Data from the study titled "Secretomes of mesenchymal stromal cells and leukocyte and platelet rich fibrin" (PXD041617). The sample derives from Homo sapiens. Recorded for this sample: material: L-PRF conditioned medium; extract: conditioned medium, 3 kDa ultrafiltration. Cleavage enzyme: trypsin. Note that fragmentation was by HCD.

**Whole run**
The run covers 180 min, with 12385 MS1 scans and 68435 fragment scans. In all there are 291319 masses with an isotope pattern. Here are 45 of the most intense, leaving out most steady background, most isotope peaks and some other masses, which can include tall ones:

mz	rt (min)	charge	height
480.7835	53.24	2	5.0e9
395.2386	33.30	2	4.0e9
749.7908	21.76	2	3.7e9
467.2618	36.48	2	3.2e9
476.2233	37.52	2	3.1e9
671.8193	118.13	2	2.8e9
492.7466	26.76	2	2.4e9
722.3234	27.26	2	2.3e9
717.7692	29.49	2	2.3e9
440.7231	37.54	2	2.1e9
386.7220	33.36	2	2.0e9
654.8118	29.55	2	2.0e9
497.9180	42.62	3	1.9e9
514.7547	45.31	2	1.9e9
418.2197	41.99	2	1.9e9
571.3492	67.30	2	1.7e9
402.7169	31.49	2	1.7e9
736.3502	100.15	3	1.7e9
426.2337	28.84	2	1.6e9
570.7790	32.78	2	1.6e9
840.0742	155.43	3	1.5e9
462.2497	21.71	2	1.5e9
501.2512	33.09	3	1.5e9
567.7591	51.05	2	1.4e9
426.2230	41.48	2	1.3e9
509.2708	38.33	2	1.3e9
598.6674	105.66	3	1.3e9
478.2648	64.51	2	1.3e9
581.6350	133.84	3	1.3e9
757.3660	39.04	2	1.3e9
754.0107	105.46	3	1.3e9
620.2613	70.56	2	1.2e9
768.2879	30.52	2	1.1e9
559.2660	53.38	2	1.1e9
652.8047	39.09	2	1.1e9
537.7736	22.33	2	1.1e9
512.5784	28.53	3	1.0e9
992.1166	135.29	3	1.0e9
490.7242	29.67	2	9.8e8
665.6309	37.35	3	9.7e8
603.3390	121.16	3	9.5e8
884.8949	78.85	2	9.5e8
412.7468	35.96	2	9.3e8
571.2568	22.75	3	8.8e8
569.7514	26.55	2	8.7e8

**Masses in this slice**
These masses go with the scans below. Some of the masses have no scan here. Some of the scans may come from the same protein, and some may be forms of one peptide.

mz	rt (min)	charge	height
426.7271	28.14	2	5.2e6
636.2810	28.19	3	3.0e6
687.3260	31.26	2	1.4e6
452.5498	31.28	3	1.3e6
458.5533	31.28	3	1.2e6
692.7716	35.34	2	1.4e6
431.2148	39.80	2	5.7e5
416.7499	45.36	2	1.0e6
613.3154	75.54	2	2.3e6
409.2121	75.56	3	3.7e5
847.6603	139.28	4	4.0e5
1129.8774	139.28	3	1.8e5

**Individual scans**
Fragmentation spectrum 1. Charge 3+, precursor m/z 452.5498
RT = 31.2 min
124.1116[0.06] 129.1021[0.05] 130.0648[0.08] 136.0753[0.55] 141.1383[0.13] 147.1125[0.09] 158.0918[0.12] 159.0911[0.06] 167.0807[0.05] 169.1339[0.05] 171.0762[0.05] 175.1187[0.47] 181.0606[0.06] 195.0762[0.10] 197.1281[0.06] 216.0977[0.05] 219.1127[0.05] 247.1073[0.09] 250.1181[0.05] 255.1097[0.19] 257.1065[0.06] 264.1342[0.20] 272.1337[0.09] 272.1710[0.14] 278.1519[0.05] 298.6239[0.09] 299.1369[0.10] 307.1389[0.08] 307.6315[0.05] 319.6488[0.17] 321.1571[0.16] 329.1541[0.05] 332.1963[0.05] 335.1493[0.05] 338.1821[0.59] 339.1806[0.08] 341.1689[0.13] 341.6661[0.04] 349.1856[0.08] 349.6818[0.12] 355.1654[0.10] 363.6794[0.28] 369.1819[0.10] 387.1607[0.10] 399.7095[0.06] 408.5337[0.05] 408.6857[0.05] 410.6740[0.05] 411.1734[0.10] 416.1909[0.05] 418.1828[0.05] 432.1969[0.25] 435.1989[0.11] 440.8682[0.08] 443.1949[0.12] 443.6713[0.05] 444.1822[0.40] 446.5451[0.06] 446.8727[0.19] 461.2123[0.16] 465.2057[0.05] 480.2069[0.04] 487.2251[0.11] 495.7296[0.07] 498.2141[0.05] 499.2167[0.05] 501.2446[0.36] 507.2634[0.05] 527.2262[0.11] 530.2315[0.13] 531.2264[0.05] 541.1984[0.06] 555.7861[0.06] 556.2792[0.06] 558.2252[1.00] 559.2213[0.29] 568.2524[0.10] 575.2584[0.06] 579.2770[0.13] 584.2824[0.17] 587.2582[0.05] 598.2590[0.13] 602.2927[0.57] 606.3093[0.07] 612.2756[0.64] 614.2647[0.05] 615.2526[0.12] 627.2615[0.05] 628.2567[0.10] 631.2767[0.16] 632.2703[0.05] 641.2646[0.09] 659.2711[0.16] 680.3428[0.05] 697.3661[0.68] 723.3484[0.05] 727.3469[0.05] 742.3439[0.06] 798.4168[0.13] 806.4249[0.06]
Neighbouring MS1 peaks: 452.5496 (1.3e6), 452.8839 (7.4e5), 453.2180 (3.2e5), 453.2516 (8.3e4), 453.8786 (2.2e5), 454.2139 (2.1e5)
Fragment assignments: y1 = 175.12; y2 = 338.18; y3 = 501.24; y4 = 584.28; y5 = 697.37; y5++ = 349.19; y6 = 798.42; y6++ = 399.71; b2 = 272.13; b3 = 387.16; b4 = 444.18; b5 = 558.23; b6 = 659.27; y1-NH3 = 158.09; y2-NH3 = 321.16; y5-NH3 = 680.34; b2-NH3 = 255.11; b5-NH3 = 541.20; b6-H2O = 641.26; a4 = 416.19; a5 = 530.23; a6 = 631.28; p-H2O+++ = 446.55; p-NH3+++ = 446.87; int LT[-18.0106]-CO = 169.13; int LT[-18.0106] = 197.13; int NT = 216.10; int T[-18.0106]Y-CO = 219.11; int T[-18.0106]Y = 247.11; int RDG = 329.15; Y immonium = 136.08
Possible peptides:
  DRDGNTLT[-18.0106]YYR: leaning

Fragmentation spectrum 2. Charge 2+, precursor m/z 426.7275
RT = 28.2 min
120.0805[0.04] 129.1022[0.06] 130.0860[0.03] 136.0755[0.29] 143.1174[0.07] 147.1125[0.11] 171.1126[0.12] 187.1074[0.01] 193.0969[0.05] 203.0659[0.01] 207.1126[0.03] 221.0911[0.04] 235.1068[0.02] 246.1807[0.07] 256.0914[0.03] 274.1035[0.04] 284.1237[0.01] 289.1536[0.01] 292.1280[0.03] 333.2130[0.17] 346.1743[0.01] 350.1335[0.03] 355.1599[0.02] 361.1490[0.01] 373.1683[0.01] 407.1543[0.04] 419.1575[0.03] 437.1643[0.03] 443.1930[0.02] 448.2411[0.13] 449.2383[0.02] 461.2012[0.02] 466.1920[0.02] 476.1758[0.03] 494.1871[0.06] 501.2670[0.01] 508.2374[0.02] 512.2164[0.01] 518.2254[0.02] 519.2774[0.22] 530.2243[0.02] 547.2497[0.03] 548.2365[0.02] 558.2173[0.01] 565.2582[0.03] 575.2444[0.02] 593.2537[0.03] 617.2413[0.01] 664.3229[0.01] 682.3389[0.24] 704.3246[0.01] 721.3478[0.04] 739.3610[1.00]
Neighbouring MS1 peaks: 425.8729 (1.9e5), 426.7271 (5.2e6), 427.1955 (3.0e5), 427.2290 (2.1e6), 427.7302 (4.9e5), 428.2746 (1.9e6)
Fragment assignments: y1 = 147.11; y2 = 246.18; y3 = 333.21; y4 = 448.24; y5 = 519.28; y6 = 682.34; y7 = 739.36; b2 = 171.11; y1-H2O = 129.10; y1-NH3 = 130.09; y5-H2O = 501.27; y6-H2O = 664.32; y7-H2O = 721.35; a2 = 143.12; int SV = 187.11; int GY-CO = 193.10; int DS = 203.07; int YA-CO = 207.11; int GY = 221.09; int YA = 235.11; int ADS-H2O = 256.09; int ADS = 274.10; int GYA = 292.13; int YAD = 350.13; int ADSV = 373.17; int GYAD = 407.15; int YADS = 437.16; Y immonium = 136.08
Possible peptides:
  IGYADSVK: confident

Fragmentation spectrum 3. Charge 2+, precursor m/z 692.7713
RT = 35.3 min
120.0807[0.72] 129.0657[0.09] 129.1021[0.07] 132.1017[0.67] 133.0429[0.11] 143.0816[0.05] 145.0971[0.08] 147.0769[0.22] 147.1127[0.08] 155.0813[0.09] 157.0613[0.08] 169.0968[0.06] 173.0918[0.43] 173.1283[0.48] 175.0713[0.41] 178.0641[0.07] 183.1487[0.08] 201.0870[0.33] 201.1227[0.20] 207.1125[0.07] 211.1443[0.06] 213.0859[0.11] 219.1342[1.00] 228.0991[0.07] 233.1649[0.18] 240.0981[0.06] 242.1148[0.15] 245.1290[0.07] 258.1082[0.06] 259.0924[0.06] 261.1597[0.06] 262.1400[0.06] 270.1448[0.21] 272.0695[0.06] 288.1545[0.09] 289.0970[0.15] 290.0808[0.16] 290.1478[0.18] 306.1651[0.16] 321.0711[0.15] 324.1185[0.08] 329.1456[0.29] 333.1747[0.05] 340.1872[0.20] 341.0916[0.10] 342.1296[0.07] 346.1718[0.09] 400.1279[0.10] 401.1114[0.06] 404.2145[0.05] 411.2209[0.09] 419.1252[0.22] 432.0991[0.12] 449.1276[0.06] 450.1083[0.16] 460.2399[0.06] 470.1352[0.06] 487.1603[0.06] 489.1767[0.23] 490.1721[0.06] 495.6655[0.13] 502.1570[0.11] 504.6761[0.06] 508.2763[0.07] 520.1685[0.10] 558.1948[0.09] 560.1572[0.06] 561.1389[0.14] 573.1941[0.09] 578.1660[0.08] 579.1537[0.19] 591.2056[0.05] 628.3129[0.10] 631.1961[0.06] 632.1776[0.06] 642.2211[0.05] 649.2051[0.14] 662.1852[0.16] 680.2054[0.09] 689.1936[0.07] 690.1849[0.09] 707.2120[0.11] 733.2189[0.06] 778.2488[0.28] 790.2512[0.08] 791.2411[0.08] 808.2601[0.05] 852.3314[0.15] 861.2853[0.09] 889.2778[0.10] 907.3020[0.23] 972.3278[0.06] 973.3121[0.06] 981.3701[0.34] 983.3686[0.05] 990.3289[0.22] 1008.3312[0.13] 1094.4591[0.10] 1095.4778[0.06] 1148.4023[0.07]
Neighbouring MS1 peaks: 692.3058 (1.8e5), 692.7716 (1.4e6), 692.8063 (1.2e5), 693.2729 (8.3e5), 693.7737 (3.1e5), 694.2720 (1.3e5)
Fragment assignments: y1 = 132.10; y2 = 219.13; y3 = 306.17; b2 = 201.09; b3 = 329.15; b4 = 489.18; b5 = 649.21; b6 = 778.25; b8 = 1008.33; y2-H2O = 201.12; y3-H2O = 288.15; y5-H2O = 460.24; b5-H2O = 631.20; b5-NH3 = 632.18; b7-H2O = 889.28; b8-H2O = 990.33; b10-H2O = 1148.40; a2 = 173.09; int C[+57.0215]EE-H2O = 401.11; int C[+57.0215]EE = 419.13; int C[+57.0215]C[+57.0215]E-H2O = 432.10; int QC[+57.0215]C[+57.0215] = 449.13; int C[+57.0215]C[+57.0215]E = 450.11; int C[+57.0215]EET = 520.17; int EQC[+57.0215]C[+57.0215] = 578.17; int C[+57.0215]C[+57.0215]EE = 579.15; C(cam) immonium = 133.04
Possible peptides:
  AEQC[+57.0215]C[+57.0215]EETASSI: confident

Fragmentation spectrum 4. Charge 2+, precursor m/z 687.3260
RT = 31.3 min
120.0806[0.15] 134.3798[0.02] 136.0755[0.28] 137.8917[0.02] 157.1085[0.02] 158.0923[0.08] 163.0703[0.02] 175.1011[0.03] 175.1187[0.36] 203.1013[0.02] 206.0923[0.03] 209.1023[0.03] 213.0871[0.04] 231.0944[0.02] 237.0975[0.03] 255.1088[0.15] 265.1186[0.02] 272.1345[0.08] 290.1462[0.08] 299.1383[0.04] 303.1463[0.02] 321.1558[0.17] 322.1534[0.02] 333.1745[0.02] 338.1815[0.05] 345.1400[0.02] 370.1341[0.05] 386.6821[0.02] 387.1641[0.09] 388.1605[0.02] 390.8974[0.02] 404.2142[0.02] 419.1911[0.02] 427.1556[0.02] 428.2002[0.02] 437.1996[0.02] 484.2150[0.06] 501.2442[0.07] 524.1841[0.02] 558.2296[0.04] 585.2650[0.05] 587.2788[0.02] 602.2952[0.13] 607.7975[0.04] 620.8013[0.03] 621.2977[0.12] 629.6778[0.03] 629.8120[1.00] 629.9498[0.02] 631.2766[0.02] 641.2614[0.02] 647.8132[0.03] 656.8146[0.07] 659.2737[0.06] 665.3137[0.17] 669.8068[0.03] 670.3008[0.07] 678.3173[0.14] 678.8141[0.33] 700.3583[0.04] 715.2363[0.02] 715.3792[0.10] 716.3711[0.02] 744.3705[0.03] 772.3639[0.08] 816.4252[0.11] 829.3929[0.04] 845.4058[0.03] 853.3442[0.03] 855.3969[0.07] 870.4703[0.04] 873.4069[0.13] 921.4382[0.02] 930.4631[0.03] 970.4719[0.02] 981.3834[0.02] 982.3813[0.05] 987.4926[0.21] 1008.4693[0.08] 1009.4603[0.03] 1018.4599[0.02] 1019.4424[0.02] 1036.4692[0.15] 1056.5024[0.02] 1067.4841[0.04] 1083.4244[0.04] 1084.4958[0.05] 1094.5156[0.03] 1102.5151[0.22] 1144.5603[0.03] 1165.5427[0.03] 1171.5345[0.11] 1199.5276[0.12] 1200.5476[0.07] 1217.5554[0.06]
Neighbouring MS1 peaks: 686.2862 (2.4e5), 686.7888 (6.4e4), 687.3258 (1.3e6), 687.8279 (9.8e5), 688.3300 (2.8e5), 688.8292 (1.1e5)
Fragment assignments: y1 = 175.12; y2 = 338.18; y3 = 501.24; y4 = 602.30; y5 = 715.38; y6 = 816.43; y7 = 930.46; y8 = 987.49; y9 = 1102.52; y10++ = 629.81; b2 = 272.13; b3 = 387.16; b5 = 558.23; b6 = 659.27; b7 = 772.36; b7++ = 386.68; b8 = 873.41; b8++ = 437.20; b9 = 1036.47; b10 = 1199.53; y1-H2O = 157.11; y1-NH3 = 158.09; y2-NH3 = 321.16; y3-NH3 = 484.22; y4-NH3 = 585.27; y8-NH3 = 970.47; y9-H2O = 1084.50; y10-H2O++ = 620.80; y10-NH3++ = 621.30; b2-NH3 = 255.11; b3-NH3 = 370.13; b4-NH3 = 427.16; b6-H2O = 641.26; b8-H2O = 855.40; b8-H2O++ = 428.20; b9-H2O = 1018.46; b9-NH3 = 1019.44; a6 = 631.28; a8 = 845.41; a9 = 1008.47; a10 = 1171.53; p-H2O++ = 678.32; p-NH3++ = 678.81; int TY = 265.12; Y immonium = 136.08
Possible peptides:
  DRDGNTLTYYR: confident

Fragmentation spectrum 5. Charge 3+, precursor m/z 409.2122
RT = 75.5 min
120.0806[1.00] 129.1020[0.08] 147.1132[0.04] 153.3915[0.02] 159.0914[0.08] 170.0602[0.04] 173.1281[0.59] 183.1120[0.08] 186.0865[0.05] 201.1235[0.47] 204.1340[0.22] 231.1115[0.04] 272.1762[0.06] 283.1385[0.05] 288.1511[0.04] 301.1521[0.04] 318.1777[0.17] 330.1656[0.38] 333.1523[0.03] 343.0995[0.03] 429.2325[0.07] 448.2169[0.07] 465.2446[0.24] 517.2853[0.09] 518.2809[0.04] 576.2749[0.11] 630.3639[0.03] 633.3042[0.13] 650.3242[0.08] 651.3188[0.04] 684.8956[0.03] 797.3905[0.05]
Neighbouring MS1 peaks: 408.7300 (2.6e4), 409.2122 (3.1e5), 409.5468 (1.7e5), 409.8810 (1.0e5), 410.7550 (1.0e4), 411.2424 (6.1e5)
Fragment assignments: y1 = 147.11; y2 = 204.13; y3 = 318.18; y4 = 465.24; y6 = 650.32; y7 = 797.39; b2 = 201.12; b3 = 330.17; b4 = 429.23; y1-H2O = 129.10; y3-NH3 = 301.15; y4-NH3 = 448.22; y5-NH3 = 576.27; y6-NH3 = 633.30; b2-H2O = 183.11; a2 = 173.13; int GQ = 186.09; F immonium = 120.08
Possible peptides:
  SIEVFGQFNGK: confident

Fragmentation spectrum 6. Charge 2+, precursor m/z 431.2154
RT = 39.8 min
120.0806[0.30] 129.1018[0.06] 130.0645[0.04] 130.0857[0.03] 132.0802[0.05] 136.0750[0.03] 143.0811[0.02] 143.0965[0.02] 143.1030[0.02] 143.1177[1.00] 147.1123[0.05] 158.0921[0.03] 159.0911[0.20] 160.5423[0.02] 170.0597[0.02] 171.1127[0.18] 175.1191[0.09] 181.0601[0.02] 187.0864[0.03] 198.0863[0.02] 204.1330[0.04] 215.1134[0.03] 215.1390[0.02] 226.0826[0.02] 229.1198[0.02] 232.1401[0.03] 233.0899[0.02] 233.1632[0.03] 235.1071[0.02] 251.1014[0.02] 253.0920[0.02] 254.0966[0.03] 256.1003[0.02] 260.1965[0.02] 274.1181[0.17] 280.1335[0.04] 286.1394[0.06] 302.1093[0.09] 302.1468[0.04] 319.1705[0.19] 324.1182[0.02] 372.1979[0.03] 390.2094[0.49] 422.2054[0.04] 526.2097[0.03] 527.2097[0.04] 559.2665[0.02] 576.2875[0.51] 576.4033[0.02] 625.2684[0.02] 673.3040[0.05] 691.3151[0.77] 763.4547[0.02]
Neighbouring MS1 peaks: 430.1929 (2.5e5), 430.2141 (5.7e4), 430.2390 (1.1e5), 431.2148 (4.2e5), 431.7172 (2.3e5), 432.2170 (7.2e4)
Fragment assignments: y1 = 175.12; y2 = 232.14; y3 = 319.17; y4 = 390.21; y5 = 576.29; y6 = 691.32; b2 = 171.11; b3 = 286.14; y1-NH3 = 158.09; y2-NH3 = 215.11; y3-NH3 = 302.15; y4-H2O = 372.20; y5-NH3 = 559.27; y5-NH3++ = 280.13; y6-H2O = 673.30; a2 = 143.12; p-H2O++ = 422.21; int ID = 229.12; W immonium = 159.09
Possible peptides:
  GIDWASGR: confident

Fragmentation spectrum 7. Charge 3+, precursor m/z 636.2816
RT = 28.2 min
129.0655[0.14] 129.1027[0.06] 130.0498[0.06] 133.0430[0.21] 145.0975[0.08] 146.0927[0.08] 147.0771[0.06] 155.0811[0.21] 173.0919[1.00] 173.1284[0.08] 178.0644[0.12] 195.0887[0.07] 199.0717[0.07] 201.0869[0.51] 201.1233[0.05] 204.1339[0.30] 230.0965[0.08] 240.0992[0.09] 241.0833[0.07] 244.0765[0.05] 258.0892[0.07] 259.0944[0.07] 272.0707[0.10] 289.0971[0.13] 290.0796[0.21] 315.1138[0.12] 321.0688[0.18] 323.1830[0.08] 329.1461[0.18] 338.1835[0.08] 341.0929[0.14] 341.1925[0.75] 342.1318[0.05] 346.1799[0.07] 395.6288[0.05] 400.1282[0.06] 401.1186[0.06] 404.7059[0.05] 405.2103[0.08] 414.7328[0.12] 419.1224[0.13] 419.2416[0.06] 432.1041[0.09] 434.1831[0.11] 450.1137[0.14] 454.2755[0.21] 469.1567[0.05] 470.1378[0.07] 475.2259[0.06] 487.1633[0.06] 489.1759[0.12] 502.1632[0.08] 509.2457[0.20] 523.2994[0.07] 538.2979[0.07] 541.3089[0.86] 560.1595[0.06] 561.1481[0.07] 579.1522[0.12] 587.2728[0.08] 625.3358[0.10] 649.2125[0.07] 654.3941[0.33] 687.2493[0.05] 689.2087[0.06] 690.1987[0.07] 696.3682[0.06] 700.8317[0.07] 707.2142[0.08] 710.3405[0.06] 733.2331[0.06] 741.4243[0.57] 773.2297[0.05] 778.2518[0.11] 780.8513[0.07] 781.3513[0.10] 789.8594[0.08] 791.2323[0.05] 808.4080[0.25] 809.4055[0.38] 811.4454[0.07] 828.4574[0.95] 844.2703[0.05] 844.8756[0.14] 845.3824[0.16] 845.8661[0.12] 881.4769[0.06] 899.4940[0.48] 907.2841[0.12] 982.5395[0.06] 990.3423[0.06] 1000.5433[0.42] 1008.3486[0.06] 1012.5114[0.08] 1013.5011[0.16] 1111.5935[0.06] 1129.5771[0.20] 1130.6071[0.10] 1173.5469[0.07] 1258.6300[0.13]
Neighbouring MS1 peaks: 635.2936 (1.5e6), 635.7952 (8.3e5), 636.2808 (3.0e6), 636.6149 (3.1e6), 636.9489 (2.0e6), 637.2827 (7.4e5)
Compared with scan 3, the neutral mass is about 522.29 Da heavier. Shared peaks include that scan's b2, b3, b4, b5, b6 and b8. Moved by the same mass: scan 3's y1 to 654.39 (y6 here), y2 to 741.42 (y7 here), y3 to 828.46 (y8 here).
Fragment assignments: y2 = 204.13; y3 = 341.19; y4 = 454.28; y5 = 541.31; y6 = 654.39; y7 = 741.42; y8 = 828.46; y8++ = 414.73; y9 = 899.49; y10 = 1000.54; y11 = 1129.58; y12 = 1258.63; b2 = 201.09; b3 = 329.15; b4 = 489.18; b5 = 649.21; b6 = 778.25; b7 = 907.28; b8 = 1008.35; y1-H2O = 129.10; y3-H2O = 323.18; y5-H2O = 523.30; y9-H2O = 881.48; y10-H2O = 982.54; y13-H2O++ = 700.83; y14-H2O++ = 780.85; y15-H2O++ = 844.88; a2 = 173.09; int SI-CO = 173.13; int HG = 195.09; int SI = 201.12; int EE-H2O = 241.08; int EE = 259.09; int C[+57.0215]E-H2O = 272.07; int QC[+57.0215] = 289.10; int C[+57.0215]E = 290.08; int C[+57.0215]C[+57.0215] = 321.07; int SLH = 338.18; int C[+57.0215]EE = 419.12; int C[+57.0215]C[+57.0215]E-H2O = 432.10; int C[+57.0215]C[+57.0215]E = 450.11; int C[+57.0215]C[+57.0215]EE = 579.15; C(cam) immonium = 133.04; y14-H2O++ M+1 = 781.35; y15-H2O++ M+1 = 845.38
Possible peptides:
  AEQC[+57.0215]C[+57.0215]EETASSISLHGK: confident

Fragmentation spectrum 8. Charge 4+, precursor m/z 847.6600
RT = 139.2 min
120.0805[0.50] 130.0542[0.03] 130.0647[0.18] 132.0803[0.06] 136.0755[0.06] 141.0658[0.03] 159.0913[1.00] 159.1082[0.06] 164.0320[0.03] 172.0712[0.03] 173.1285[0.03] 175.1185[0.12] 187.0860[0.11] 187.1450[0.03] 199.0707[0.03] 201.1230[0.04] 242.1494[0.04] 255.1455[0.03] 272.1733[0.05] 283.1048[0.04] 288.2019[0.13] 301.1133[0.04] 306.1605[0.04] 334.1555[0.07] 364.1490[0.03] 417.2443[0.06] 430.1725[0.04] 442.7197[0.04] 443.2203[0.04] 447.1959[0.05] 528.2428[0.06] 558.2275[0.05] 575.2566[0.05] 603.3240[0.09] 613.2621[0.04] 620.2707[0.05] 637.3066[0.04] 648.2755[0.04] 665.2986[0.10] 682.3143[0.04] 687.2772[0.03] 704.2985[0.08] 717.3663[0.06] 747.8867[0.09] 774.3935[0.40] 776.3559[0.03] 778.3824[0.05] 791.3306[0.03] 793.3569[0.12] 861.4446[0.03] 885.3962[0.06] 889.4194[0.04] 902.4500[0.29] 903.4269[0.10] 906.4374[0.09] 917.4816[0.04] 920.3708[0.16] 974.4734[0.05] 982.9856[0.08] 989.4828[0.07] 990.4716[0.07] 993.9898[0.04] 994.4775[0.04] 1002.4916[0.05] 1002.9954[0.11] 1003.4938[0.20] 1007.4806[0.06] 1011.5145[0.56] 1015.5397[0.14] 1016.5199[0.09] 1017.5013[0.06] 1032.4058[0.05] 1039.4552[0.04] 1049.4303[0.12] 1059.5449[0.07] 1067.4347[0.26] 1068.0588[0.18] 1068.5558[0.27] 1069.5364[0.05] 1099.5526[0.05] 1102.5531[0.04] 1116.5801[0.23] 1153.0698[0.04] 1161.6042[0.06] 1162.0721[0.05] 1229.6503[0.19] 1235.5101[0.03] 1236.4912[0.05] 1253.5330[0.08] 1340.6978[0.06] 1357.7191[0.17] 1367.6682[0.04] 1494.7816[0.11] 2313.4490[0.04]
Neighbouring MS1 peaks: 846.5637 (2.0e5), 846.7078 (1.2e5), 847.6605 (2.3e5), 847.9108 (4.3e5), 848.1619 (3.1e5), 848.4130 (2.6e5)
Fragment assignments: y1 = 175.12; y2 = 288.20; y3 = 417.24; y4 = 603.32; y5 = 717.37; y6 = 774.39; y7 = 902.45; y8 = 1015.54; y9 = 1116.58; y10 = 1229.65; y11 = 1357.72; y12 = 1494.78; y12++ = 747.89; y14++ = 861.44; y16++ = 982.99; y17++ = 1011.51; y18++ = 1068.06; b5 = 447.20; b6 = 575.26; b7 = 704.30; b8 = 791.33; b9 = 920.37; b10 = 1067.43; b11 = 1253.53; y7-H2O++ = 442.72; y7-NH3++ = 443.22; y9-NH3 = 1099.55; y11-NH3 = 1340.70; y15-NH3++ = 917.48; y16-NH3++ = 974.47; y17-H2O++ = 1002.49; y17-NH3++ = 1003.00; y18-NH3++ = 1059.54; b5-NH3 = 430.17; b6-NH3 = 558.23; b7-NH3 = 687.28; b10-H2O = 1049.43; b11-H2O = 1235.51; b11-NH3 = 1236.49; int GN = 172.07; int QL = 242.15; int GNE-H2O = 283.10; int GNE = 301.11; int FW-CO = 306.16; int FW = 334.16; int SEF = 364.15; F immonium = 120.08; W immonium = 159.09; y17-NH3++ M+1 = 1003.49; y18++ M+1 = 1068.56
Possible peptides:
  AGFGNQESEFWLGNENLHQLTLQGNWELR: confident

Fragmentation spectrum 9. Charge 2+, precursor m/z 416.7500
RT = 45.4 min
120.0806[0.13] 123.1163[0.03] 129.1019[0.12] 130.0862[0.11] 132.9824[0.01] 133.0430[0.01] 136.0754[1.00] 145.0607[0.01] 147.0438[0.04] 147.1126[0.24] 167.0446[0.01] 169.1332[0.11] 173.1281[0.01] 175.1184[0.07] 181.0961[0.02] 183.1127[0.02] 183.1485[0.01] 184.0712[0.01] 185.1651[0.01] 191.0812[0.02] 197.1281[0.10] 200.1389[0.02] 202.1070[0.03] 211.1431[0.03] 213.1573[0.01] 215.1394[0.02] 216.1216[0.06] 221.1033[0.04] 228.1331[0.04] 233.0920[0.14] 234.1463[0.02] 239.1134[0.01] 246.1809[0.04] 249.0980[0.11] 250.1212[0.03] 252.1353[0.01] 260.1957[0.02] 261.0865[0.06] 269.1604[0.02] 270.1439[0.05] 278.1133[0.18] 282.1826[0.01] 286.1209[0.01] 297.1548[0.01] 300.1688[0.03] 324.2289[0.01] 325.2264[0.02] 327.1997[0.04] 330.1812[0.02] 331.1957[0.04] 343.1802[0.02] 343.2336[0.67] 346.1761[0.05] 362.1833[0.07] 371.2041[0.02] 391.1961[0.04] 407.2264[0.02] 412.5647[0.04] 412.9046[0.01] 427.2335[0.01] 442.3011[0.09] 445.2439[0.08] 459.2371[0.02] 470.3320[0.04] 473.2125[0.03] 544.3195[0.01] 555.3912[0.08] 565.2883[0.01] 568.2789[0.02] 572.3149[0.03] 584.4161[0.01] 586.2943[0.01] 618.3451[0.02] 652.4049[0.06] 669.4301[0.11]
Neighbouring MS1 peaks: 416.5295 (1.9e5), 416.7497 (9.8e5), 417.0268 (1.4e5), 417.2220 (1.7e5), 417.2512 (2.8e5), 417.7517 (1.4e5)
Fragment assignments: y1 = 147.11; y2 = 246.18; y3 = 343.23; y4 = 442.30; y5 = 555.39; y6 = 669.43; b2 = 278.11; b3 = 391.20; y1-H2O = 129.10; y1-NH3 = 130.09; y6-NH3 = 652.40; b2-NH3 = 261.09; a2 = 250.12; int VP-CO = 169.13; int LV-CO = 185.17; int VP = 197.13; int NL-CO = 200.14; int LV = 213.16; int NL = 228.13; int NLV = 327.20; Y immonium = 136.08
Possible peptides:
  YNLVPVK: confident

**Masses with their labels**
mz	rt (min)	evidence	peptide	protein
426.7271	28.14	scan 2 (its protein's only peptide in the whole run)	IGYADSVK	IGHV3-9 (rests on one peptide)
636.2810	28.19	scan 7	AEQC[+57.0215]C[+57.0215]EETASSISLHGK	C9
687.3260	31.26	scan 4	DRDGNTLTYYR	C9
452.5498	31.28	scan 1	DRDGNTLT[-18.0106]YYR (uncertain)	C9, if the peptide is right
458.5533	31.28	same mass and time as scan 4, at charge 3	DRDGNTLTYYR	C9
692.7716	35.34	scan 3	AEQC[+57.0215]C[+57.0215]EETASSI	C9
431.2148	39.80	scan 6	GIDWASGR	FCN3
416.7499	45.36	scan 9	YNLVPVK	C9
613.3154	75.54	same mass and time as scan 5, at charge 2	SIEVFGQFNGK	C9
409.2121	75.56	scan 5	SIEVFGQFNGK	C9
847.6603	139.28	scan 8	AGFGNQESEFWLGNENLHQLTLQGNWELR	FCN3
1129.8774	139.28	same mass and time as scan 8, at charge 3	AGFGNQESEFWLGNENLHQLTLQGNWELR	FCN3

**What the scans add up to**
- Scans 3, 4, 5, 7 and 9: 5 peptides of Complement component C9 (C9, P02748). These scans cover residues 66-76, 184-194, 251-267 and 477-483 of its 559 residues. Scan 1 may belong here too.
- Scans 6 and 8: 2 peptides of Ficolin-3 (FCN3, O75636). These scans cover residues 152-180 and 278-285 of its 299 residues.